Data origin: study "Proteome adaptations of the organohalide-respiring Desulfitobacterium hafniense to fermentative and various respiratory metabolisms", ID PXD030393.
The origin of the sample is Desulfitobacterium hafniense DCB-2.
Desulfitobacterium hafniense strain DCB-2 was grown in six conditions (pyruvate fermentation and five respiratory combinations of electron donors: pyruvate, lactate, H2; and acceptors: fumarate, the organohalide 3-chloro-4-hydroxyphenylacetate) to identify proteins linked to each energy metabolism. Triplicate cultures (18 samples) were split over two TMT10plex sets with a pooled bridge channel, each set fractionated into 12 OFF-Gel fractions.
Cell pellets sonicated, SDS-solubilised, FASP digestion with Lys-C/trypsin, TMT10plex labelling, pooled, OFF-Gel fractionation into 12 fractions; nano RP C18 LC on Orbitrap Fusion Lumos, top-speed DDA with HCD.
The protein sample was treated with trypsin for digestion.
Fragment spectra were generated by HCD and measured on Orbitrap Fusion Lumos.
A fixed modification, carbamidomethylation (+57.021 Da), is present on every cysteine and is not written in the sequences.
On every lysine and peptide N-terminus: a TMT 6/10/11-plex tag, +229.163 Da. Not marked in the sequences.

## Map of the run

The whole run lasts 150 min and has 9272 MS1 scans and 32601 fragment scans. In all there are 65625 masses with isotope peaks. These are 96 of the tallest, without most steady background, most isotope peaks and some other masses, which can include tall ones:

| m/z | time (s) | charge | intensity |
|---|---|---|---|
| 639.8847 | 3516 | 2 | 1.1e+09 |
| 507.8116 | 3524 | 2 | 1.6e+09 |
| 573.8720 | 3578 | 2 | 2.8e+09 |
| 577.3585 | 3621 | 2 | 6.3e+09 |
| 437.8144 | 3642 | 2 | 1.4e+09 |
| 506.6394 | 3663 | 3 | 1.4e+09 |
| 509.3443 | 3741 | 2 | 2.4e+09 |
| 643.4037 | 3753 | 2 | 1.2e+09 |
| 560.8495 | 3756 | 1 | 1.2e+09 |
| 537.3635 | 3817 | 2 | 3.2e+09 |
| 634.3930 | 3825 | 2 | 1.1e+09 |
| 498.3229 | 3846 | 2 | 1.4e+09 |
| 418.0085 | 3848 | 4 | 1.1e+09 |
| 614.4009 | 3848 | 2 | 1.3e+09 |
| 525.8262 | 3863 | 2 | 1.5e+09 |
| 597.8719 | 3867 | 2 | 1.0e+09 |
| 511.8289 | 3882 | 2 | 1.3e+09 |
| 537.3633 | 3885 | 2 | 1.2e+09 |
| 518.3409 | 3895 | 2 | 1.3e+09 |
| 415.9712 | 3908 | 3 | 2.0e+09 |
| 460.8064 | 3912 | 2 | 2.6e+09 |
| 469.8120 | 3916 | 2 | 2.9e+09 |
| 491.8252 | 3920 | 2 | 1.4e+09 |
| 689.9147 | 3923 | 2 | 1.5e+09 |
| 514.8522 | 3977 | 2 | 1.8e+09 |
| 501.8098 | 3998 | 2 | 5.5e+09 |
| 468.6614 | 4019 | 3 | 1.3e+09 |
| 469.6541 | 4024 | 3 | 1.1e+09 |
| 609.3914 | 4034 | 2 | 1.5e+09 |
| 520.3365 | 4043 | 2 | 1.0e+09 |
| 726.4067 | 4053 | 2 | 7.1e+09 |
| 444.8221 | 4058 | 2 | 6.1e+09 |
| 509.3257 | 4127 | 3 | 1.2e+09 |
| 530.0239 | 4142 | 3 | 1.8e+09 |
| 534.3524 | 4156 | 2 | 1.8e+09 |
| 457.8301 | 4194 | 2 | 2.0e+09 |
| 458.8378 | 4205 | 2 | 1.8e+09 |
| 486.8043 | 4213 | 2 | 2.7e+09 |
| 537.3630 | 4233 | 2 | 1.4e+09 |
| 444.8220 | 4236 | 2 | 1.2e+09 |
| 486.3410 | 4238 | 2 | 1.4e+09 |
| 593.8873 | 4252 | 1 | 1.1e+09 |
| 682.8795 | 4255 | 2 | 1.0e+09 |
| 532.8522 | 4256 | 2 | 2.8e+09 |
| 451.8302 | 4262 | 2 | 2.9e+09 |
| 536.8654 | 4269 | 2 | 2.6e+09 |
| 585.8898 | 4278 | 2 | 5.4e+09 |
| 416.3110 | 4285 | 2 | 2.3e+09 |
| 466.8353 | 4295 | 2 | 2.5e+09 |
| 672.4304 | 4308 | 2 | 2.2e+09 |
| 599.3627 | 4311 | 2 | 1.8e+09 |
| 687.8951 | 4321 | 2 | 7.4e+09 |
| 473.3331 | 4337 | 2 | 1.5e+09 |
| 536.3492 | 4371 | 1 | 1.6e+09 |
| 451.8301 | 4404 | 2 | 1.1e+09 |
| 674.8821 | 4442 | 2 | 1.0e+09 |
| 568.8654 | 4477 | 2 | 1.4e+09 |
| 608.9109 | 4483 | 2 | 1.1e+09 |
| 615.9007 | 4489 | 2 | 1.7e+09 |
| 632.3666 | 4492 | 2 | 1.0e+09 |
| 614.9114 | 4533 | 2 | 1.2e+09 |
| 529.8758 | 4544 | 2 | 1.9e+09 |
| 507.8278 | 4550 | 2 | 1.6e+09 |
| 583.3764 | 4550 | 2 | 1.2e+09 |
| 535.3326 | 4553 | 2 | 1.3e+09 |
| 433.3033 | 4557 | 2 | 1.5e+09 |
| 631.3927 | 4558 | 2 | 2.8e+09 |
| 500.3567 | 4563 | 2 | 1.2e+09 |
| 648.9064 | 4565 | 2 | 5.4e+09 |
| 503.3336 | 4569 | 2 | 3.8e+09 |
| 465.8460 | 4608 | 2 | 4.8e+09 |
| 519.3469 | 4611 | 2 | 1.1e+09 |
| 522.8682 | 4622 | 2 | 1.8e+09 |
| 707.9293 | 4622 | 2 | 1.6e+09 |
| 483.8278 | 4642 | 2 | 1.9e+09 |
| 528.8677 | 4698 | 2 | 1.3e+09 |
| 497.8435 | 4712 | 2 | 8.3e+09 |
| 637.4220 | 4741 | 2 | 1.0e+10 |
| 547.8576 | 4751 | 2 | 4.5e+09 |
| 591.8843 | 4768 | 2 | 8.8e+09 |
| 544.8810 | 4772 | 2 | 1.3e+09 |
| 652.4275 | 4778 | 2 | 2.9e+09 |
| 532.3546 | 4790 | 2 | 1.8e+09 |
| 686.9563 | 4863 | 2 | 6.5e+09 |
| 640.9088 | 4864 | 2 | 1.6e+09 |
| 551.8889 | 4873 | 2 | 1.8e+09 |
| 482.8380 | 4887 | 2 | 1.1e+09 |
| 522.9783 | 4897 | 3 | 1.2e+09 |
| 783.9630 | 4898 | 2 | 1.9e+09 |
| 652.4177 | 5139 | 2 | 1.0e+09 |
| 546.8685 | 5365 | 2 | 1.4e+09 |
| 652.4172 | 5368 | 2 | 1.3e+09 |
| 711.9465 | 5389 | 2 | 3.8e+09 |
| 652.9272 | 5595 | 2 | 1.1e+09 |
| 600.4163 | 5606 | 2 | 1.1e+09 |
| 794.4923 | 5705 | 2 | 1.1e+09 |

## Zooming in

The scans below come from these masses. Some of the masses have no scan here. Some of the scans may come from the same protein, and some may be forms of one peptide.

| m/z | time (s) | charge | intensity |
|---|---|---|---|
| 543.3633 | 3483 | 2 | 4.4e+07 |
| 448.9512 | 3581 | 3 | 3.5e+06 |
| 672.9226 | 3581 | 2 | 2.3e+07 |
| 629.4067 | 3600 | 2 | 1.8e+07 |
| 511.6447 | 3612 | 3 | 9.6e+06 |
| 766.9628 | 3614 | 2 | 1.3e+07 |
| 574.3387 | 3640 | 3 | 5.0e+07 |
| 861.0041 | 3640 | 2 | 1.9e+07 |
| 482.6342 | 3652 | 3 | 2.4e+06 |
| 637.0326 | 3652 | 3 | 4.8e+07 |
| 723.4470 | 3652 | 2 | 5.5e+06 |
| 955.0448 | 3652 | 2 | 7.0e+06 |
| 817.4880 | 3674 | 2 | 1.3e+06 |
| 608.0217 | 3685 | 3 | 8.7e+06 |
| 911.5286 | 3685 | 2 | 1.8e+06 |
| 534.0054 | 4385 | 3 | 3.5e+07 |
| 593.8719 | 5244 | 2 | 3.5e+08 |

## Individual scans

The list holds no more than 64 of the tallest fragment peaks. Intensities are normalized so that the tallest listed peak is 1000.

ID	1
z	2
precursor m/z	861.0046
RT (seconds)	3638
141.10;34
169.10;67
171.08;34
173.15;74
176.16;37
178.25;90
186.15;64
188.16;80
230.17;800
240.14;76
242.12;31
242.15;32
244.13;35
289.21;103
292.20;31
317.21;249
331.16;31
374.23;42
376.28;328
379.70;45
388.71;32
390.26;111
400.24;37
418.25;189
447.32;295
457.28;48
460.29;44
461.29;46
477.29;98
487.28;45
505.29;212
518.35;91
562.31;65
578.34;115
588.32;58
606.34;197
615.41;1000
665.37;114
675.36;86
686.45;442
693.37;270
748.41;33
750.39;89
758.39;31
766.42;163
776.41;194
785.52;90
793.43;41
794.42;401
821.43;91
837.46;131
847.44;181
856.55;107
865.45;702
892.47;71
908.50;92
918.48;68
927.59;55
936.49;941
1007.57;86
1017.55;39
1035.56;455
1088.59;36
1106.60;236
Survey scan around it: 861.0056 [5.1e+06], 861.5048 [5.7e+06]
Putative peptide: STSTSTAAVAPAAK 99%
Protein: Peptidoglycan-binding LysM (Dhaf_2242, B8FSR2)
Fragment annotation: y4 615.41, b8 936.49, intact tag 230.17, b7 865.45, b9 1035.56, y5 686.45, b6 794.42, y1 376.28, y2 447.32, b5 693.37, b1 317.21, b10 1106.60, b3 505.29, b4 606.34, b6-H2O 776.41, b2 418.25, b7-H2O 847.44, a6 766.42, a7 837.46, a4 578.34, a5 665.37, a2 390.26, y7 856.55, a1 289.21, a3 477.29, a8 908.50, y3 518.35, y6 785.52, a9 1007.57, b5-H2O 675.36, internal APA 240.14, b8-H2O 918.48, internal AP 169.10, b4-H2O 588.32, y8 927.59, b3-H2O 487.28, b9-H2O 1017.55, b2-H2O 400.24, b10-H2O 1088.59, internal TAA 244.13, internal AP-CO 141.10, internal AAV 242.15, internal STAA 331.16

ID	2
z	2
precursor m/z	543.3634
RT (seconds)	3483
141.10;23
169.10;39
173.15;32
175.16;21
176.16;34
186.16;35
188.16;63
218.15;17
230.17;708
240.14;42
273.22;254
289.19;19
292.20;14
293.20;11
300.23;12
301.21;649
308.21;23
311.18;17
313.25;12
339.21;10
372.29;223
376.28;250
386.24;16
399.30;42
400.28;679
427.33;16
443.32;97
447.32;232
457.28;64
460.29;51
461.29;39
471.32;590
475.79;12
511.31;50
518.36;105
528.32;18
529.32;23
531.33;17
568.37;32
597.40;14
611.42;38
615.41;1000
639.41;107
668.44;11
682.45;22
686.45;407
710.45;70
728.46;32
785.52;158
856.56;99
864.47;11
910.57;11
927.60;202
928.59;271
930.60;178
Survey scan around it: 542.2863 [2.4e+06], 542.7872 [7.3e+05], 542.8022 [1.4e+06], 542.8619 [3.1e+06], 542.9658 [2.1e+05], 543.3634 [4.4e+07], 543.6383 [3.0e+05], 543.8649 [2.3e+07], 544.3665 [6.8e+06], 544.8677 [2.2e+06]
Relative to scan 1, the neutral mass is about 635.28 Da lighter. Shared peaks include that scan's y1, y2, y3, y4, y5 and y6. Moved by the same mass: that scan's b8 to 301.21 (b1 here), b9 to 400.28 (b2 here), b10 to 471.32 (b3 here).
Putative peptide: AVAPAAK 99%
Protein: Peptidoglycan-binding LysM (Dhaf_2242, B8FSR2)
Fragment annotation: y4 615.41, intact tag 230.17, b2 400.28, b1 301.21, b3 471.32, y5 686.45, a1 273.22, y1 376.28, y2 447.32, a2 372.29, y6 785.52, b5 639.41, y3 518.36, a3 443.32, b6 710.45, internal APA 240.14, internal AP 169.10, a5 611.42, b4 568.37, y4 2+ 308.21, internal AP-CO 141.10, a6 682.45, internal APAA 311.18, y4-H2O 597.40, internal VAPA 339.21

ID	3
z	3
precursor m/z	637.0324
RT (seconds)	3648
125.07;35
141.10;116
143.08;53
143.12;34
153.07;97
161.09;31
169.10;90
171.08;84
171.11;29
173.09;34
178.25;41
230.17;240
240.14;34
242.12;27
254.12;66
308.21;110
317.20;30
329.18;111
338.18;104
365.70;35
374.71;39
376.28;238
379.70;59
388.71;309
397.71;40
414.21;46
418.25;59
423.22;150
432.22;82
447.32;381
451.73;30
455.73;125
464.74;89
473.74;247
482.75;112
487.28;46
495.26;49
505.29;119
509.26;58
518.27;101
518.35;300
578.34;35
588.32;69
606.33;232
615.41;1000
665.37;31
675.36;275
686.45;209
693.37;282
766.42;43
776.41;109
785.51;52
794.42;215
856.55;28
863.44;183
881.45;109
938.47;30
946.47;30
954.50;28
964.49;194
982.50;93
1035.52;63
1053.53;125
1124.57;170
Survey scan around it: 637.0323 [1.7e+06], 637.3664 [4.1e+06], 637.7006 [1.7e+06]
Relative to scan 1, the neutral mass is about 188.08 Da heavier. Shared peaks include that scan's b6, y1, y2, y3, y4, y5, y6 and y7. Shifted by that mass: scan 1's b7 to 1053.53 (b9 here), b8 to 1124.57 (b10 here).
Putative peptide: STSTSTSTAAVAPAAK 99%
Protein: Peptidoglycan-binding LysM (Dhaf_2242, B8FSR2)
Fragment annotation: y4 615.41, y2 447.32, y3 518.35, b5 693.37, b5-H2O 675.36, intact tag 230.17, y1 376.28, b4 606.33, b6 794.42, y5 686.45, b8-H2O 964.49, b7-H2O 863.44, b10 1124.57, b9 1053.53, b3 505.29, internal AP-CO 141.10, y4 2+ 308.21, b7 881.45, b6-H2O 776.41, b8 982.50, internal AP 169.10, b4-H2O 588.32, b9-H2O 1035.52, b2 418.25, internal AA 143.08, y6 785.51, b3-H2O 487.28, a6 766.42, a4 578.34, internal AV-CO 143.12, internal APA 240.14, internal TA 173.09, a5 665.37, b1 317.20, internal AV 171.11, y7 856.55, a8 954.50

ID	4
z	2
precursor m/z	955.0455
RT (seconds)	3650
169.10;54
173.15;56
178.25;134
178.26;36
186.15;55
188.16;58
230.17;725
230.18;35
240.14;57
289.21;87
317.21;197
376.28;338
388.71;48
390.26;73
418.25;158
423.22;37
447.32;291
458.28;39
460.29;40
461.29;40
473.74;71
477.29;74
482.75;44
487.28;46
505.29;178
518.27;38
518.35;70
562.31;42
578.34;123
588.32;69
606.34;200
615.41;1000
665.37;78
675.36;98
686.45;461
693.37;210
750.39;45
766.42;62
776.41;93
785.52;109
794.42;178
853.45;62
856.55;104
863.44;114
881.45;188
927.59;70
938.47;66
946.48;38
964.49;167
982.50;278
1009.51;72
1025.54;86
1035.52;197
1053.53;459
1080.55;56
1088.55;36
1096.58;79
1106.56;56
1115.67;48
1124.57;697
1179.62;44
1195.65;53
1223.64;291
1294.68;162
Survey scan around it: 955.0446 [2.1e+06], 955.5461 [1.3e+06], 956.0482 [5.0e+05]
The same neutral mass as scan 3, at another charge and at about the same time. Recurring here: that scan's b10, y1, y2, y3, y4, y5, y6 and y7.
Putative peptide: STSTSTSTAAVAPAAK 99%
Protein: Peptidoglycan-binding LysM (Dhaf_2242, B8FSR2)
Fragment annotation: y4 615.41, intact tag 230.17, b10 1124.57, y5 686.45, b9 1053.53, y1 376.28, y2 447.32, b11 1223.64, b8 982.50, b5 693.37, b4 606.34, b1 317.21, b9-H2O 1035.52, b7 881.45, b6 794.42, b3 505.29, b8-H2O 964.49, b12 1294.68, b2 418.25, a4 578.34, b7-H2O 863.44, y6 785.52, y7 856.55, b5-H2O 675.36, b6-H2O 776.41, a1 289.21, a9 1025.54, a10 1096.58, a5 665.37, a3 477.29, a2 390.26, y3 518.35, y8 927.59, b4-H2O 588.32, a7 853.45, a6 766.42, internal APA 240.14, b10-H2O 1106.56, internal AP 169.10, a11 1195.65, y10 1115.67, b3-H2O 487.28

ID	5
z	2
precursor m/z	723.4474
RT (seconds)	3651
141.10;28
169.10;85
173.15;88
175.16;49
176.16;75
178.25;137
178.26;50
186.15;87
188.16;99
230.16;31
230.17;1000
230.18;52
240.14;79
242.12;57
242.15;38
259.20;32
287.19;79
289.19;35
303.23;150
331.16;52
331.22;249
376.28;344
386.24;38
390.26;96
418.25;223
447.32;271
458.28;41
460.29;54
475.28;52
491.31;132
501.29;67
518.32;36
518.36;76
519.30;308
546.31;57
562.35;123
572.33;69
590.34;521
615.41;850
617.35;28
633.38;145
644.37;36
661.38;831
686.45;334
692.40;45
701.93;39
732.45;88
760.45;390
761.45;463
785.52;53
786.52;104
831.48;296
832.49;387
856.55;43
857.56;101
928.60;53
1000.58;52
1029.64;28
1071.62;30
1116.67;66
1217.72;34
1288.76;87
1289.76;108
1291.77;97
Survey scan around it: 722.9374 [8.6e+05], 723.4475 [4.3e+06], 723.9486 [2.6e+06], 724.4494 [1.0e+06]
Compared with scan 1, this peptide measures about 275.11 Da lighter. Shared peaks include scan 1's y1, y2, y3, y4, y5, y6 and y7. Moved by the same mass: scan 1's b4 to 331.22 (b1 here), b5 to 418.25 (b2 here), b6 to 519.30 (b3 here), b7 to 590.34 (b4 here), b8 to 661.38 (b5 here).
Putative peptide: TSTAAVAPAAK 99%
Protein: Peptidoglycan-binding LysM (Dhaf_2242, B8FSR2)
Fragment annotation: intact tag 230.17, y4 615.41, b5 661.38, b4 590.34, b6 760.45, y1 376.28, y5 686.45, b3 519.30, b7 831.48, y2 447.32, b1 331.22, b2 418.25, a1 303.23, a5 633.38, a3 491.31, a4 562.35, a2 390.26, a6 732.45, internal AP 169.10, internal APA 240.14, y3 518.36, b4-H2O 572.33, b3-H2O 501.29, y6 785.52, internal STAA 331.16, y7 856.55, internal AAV 242.15, internal AP-CO 141.10

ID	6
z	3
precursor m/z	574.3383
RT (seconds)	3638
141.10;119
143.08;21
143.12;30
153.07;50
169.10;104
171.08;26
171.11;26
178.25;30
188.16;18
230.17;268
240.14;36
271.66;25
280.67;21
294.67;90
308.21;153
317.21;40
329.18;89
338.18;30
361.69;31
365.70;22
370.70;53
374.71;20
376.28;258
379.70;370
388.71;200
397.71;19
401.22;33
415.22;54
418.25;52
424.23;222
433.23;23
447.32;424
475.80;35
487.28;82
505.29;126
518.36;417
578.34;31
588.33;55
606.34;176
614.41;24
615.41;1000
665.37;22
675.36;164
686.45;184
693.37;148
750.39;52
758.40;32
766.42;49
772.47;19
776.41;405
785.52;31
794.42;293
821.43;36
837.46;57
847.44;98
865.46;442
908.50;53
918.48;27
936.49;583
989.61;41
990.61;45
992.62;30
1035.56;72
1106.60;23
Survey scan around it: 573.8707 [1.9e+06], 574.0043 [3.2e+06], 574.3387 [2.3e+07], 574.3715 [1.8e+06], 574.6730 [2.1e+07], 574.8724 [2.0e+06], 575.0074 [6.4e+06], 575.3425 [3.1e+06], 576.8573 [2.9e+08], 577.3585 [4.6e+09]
Same neutral mass as scan 1, at another charge and at about the same time. The peaks in common include that scan's b9, b10, y1, y2, y3, y4, y5 and y6.
Putative peptide: STSTSTAAVAPAAK 99%
Protein: Peptidoglycan-binding LysM (Dhaf_2242, B8FSR2)
Fragment annotation: y4 615.41, b8 936.49, b7 865.46, y2 447.32, y3 518.36, b6-H2O 776.41, b6 794.42, intact tag 230.17, y1 376.28, y5 686.45, b4 606.34, b5-H2O 675.36, y4 2+ 308.21, b5 693.37, b3 505.29, internal AP-CO 141.10, internal AP 169.10, b7-H2O 847.44, b3-H2O 487.28, b9 1035.56, a7 837.46, b4-H2O 588.33, a8 908.50, b2 418.25, a6 766.42, b1 317.21, internal APA 240.14, y6 785.52, a4 578.34, internal AV-CO 143.12, b8-H2O 918.48, internal AV 171.11, b10 1106.60, a5 665.37, internal AA 143.08

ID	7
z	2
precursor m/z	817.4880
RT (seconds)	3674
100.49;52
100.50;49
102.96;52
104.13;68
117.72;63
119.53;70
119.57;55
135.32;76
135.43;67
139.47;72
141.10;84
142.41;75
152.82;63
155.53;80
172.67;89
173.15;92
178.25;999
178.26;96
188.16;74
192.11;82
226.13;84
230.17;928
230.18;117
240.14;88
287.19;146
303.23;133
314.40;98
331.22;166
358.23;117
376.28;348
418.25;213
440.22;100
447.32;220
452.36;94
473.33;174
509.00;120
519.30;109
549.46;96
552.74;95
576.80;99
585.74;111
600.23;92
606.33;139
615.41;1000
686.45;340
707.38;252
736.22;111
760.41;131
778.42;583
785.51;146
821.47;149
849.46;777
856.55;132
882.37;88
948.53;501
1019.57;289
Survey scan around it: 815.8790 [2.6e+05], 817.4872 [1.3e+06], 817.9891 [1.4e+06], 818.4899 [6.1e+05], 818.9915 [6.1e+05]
Against scan 6, this peptide measures about 87.03 Da lighter. Shared peaks include scan 6's y1, y2, y4, y5 and y6. Shifted by that mass: that scan's b2 to 331.22 (b1 here), b3 to 418.25 (b2 here), b4 to 519.30 (b3 here), b5 to 606.33 (b4 here), b6 to 707.38 (b5 here).
Putative peptide: TSTSTAAVAPAAK 99%
Protein: Peptidoglycan-binding LysM (Dhaf_2242, B8FSR2)
Fragment annotation: y4 615.41, intact tag 230.17, b7 849.46, b6 778.42, b8 948.53, y1 376.28, y5 686.45, b9 1019.57, b5 707.38, y2 447.32, b2 418.25, b1 331.22, a7 821.47, y6 785.51, b4 606.33, a1 303.23, y7 856.55, b6-H2O 760.41, b3 519.30, internal APA 240.14

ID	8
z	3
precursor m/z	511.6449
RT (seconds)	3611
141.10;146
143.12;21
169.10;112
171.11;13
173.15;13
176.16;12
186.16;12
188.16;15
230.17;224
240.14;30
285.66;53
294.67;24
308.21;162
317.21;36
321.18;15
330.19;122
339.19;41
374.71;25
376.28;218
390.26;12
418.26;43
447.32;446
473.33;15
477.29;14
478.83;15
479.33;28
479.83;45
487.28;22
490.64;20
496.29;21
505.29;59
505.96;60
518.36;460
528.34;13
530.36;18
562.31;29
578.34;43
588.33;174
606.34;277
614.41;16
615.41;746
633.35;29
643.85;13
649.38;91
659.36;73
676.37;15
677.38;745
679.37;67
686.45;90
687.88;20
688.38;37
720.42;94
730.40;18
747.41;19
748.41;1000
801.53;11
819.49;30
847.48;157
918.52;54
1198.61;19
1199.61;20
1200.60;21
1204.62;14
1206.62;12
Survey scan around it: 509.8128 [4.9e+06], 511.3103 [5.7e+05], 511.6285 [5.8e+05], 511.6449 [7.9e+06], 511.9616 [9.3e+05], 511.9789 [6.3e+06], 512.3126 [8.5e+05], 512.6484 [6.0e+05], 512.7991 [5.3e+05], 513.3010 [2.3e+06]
Relative to scan 5, this peptide measures about 87.03 Da heavier. The peaks in common include scan 5's y1, y2, y3, y4 and y5. Moved by the same mass: scan 5's b1 to 418.26 (b2 here), b2 to 505.29 (b3 here), b3 to 606.34 (b4 here), b4 to 677.38 (b5 here), b5 to 748.41 (b6 here).
Putative peptide: STSTAAVAPAAK 99%
Protein: Peptidoglycan-binding LysM (Dhaf_2242, B8FSR2)
Fragment annotation: b6 748.41, y4 615.41, b5 677.38, y3 518.36, y2 447.32, b4 606.34, intact tag 230.17, y1 376.28, b4-H2O 588.33, y4 2+ 308.21, b7 847.48, internal AP-CO 141.10, internal AP 169.10, a6 720.42, a5 649.38, y5 686.45, b5-H2O 659.36, b3 505.29, b8 918.52, b2 418.26, a4 578.34, b1 317.21, internal APA 240.14, a7 819.49, b3-H2O 487.28, internal AV-CO 143.12, b6-H2O 730.40, a3 477.29, internal AV 171.11, a2 390.26

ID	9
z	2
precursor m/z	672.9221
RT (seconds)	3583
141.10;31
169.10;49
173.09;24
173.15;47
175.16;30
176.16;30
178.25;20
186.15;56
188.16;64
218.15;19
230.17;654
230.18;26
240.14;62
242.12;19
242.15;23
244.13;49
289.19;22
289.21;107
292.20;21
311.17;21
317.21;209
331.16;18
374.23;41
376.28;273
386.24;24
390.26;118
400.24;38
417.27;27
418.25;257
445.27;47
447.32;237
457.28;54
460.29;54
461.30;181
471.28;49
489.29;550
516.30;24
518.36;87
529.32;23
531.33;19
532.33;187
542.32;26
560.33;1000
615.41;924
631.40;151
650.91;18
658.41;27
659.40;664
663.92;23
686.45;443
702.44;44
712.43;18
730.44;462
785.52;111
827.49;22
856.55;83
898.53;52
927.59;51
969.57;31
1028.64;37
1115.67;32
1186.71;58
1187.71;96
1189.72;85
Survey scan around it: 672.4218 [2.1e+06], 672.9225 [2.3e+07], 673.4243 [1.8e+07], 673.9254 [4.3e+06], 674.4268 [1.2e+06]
Compared with scan 5, this peptide measures about 101.05 Da lighter. Recurring here: scan 5's y1, y2, y3, y4, y5, y6 and y7. Moved by the same mass: scan 5's b2 to 317.21 (b1 here), b3 to 418.25 (b2 here), b4 to 489.29 (b3 here), b5 to 560.33 (b4 here), b6 to 659.40 (b5 here).
Putative peptide: STAAVAPAAK 99%
Protein: Peptidoglycan-binding LysM (Dhaf_2242, B8FSR2)
Fragment annotation: b4 560.33, y4 615.41, b5 659.40, intact tag 230.17, b3 489.29, b6 730.44, y5 686.45, y1 376.28, b2 418.25, y2 447.32, b1 317.21, a4 532.33, a3 461.30, a5 631.40, a2 390.26, y6 785.52, a1 289.21, y3 518.36, y7 856.55, internal APA 240.14, b8 898.53, y8 927.59, internal TAA 244.13, internal AP 169.10, b3-H2O 471.28, a6 702.44, b2-H2O 400.24, y9 1028.64, internal AP-CO 141.10, b9 969.57, b4-H2O 542.32, internal TA 173.09, internal AAV 242.15, parent-H2O 2+ 663.92, b7 827.49, internal APAA 311.17, b6-H2O 712.43

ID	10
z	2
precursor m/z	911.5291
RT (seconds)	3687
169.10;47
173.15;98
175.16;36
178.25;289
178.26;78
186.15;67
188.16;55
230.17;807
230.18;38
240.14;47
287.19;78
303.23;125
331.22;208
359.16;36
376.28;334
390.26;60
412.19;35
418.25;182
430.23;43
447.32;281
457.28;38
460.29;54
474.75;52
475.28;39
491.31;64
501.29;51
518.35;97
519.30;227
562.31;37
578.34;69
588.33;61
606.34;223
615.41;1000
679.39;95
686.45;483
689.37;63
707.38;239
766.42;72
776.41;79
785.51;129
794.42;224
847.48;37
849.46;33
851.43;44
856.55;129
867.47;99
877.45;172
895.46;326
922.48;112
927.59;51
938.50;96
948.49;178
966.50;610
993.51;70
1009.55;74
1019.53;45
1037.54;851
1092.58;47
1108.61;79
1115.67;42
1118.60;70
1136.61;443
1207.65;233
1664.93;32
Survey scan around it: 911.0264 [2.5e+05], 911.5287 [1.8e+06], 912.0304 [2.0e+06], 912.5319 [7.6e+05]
Relative to scan 3, the neutral mass is about 87.03 Da lighter. Shared peaks include scan 3's y1, y2, y3, y4, y5, y6 and y7. Shifted by that mass: that scan's b2 to 331.22 (b1 here), b3 to 418.25 (b2 here), b4 to 519.30 (b3 here), b5 to 606.34 (b4 here), b6 to 707.38 (b5 here).
Putative peptide: TSTSTSTAAVAPAAK 99%
Protein: Peptidoglycan-binding LysM (Dhaf_2242, B8FSR2)
Fragment annotation: y4 615.41, b9 1037.54, intact tag 230.17, b8 966.50, y5 686.45, b10 1136.61, y1 376.28, b7 895.46, y2 447.32, b5 707.38, b11 1207.65, b3 519.30, b6 794.42, b4 606.34, b1 331.22, b2 418.25, b8-H2O 948.49, b7-H2O 877.45, y7 856.55, y6 785.51, a1 303.23, a7 867.47, y3 518.35, a8 938.50, a5 679.39, a10 1108.61, b6-H2O 776.41, a9 1009.55, a6 766.42, b10-H2O 1118.60, a4 578.34, a3 491.31, b5-H2O 689.37, b4-H2O 588.33, a2 390.26, b3-H2O 501.29, y8 927.59, internal APA 240.14, internal AP 169.10, b9-H2O 1019.53, y10 1115.67

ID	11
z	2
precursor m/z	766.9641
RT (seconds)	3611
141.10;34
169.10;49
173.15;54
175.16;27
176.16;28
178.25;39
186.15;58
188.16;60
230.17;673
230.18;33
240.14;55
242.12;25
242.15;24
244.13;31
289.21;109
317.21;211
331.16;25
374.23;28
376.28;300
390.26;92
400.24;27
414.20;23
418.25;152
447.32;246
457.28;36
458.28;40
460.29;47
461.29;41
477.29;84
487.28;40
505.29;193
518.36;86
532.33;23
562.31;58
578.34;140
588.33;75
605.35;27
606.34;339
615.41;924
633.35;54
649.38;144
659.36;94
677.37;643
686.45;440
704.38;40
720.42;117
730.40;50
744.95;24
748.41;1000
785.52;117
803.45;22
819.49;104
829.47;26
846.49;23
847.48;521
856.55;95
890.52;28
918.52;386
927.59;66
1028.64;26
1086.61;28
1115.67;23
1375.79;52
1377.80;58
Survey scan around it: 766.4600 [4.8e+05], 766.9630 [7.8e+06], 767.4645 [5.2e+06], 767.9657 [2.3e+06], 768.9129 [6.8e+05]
The same neutral mass as scan 8, at another charge and at about the same time. Shared peaks include scan 8's b6, b7, b8, y1, y2, y3, y4 and y5.
Putative peptide: STSTAAVAPAAK 99%
Protein: Peptidoglycan-binding LysM (Dhaf_2242, B8FSR2)
Fragment annotation: b6 748.41, y4 615.41, intact tag 230.17, b5 677.37, b7 847.48, y5 686.45, b8 918.52, b4 606.34, y1 376.28, y2 447.32, b1 317.21, b3 505.29, b2 418.25, a5 649.38, a4 578.34, y6 785.52, a6 720.42, a1 289.21, a7 819.49, y7 856.55, b5-H2O 659.36, a2 390.26, y3 518.36, a3 477.29, b4-H2O 588.33, y8 927.59, internal APA 240.14, b6-H2O 730.40, internal AP 169.10, b3-H2O 487.28, internal AP-CO 141.10, internal TAA 244.13, a8 890.52, b10 1086.61, b2-H2O 400.24, b7-H2O 829.47, y9 1028.64, internal STAA 331.16, internal AAV 242.15, y10 1115.67

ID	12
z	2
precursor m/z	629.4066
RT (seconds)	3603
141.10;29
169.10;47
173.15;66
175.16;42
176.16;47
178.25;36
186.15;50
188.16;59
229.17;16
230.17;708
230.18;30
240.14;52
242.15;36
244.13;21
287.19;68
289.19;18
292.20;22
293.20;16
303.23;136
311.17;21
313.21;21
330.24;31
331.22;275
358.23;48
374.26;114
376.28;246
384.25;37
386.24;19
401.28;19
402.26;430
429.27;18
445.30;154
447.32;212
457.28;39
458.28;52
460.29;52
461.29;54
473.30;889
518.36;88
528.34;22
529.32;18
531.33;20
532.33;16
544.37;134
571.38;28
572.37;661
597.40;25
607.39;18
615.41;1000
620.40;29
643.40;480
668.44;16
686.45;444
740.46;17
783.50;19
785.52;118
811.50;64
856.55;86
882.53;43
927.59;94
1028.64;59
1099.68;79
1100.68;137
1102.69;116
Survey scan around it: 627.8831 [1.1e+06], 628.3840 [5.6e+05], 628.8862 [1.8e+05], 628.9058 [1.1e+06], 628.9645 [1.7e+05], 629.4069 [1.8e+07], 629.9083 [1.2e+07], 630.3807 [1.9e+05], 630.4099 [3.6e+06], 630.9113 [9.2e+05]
Against scan 9, this peptide measures about 87.03 Da lighter. The peaks in common include that scan's y1, y2, y3, y4, y5, y6, y7 and y8. Moved by the same mass: that scan's b2 to 331.22 (b1 here), b3 to 402.26 (b2 here), b4 to 473.30 (b3 here), b5 to 572.37 (b4 here), b6 to 643.40 (b5 here).
Putative peptide: TAAVAPAAK 99%
Protein: Peptidoglycan-binding LysM (Dhaf_2242, B8FSR2)
Fragment annotation: y4 615.41, b3 473.30, intact tag 230.17, b4 572.37, b5 643.40, y5 686.45, b2 402.26, b1 331.22, y1 376.28, y2 447.32, a3 445.30, a1 303.23, a4 544.37, y6 785.52, a2 374.26, y8 927.59, y3 518.36, y7 856.55, b7 811.50, internal APA 240.14, internal AP 169.10, b8 882.53, b2-H2O 384.25, internal AAV 242.15, parent-H2O 2+ 620.40, internal AP-CO 141.10, y4-H2O 597.40, internal APAA 311.17, a7 783.50, b6 740.46

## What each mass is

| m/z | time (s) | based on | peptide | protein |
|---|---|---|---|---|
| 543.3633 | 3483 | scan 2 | AVAPAAK | Peptidoglycan-binding LysM (B8FSR2) |
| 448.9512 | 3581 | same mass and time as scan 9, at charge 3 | STAAVAPAAK | Peptidoglycan-binding LysM (B8FSR2) |
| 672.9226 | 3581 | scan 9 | STAAVAPAAK | Peptidoglycan-binding LysM (B8FSR2) |
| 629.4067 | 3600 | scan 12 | TAAVAPAAK | Peptidoglycan-binding LysM (B8FSR2) |
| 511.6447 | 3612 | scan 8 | STSTAAVAPAAK | Peptidoglycan-binding LysM (B8FSR2) |
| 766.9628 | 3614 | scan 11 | STSTAAVAPAAK | Peptidoglycan-binding LysM (B8FSR2) |
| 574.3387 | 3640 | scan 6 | STSTSTAAVAPAAK | Peptidoglycan-binding LysM (B8FSR2) |
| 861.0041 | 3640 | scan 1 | STSTSTAAVAPAAK | Peptidoglycan-binding LysM (B8FSR2) |
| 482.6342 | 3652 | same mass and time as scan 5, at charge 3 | TSTAAVAPAAK | Peptidoglycan-binding LysM (B8FSR2) |
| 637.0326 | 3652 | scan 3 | STSTSTSTAAVAPAAK | Peptidoglycan-binding LysM (B8FSR2) |
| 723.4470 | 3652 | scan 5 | TSTAAVAPAAK | Peptidoglycan-binding LysM (B8FSR2) |
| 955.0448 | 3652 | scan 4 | STSTSTSTAAVAPAAK | Peptidoglycan-binding LysM (B8FSR2) |
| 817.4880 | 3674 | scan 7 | TSTSTAAVAPAAK | Peptidoglycan-binding LysM (B8FSR2) |
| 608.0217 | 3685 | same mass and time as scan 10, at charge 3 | TSTSTSTAAVAPAAK | Peptidoglycan-binding LysM (B8FSR2) |
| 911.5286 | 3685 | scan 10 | TSTSTSTAAVAPAAK | Peptidoglycan-binding LysM (B8FSR2) |
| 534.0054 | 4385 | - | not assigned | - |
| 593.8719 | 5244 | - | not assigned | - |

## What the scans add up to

- Scans 1, 2, 3, 4, 5, 6, 7, 8, 9, 10, 11 and 12: 9 peptides of Peptidoglycan-binding LysM (Dhaf_2242, B8FSR2). These scans cover residues 124-139 of its 334 residues.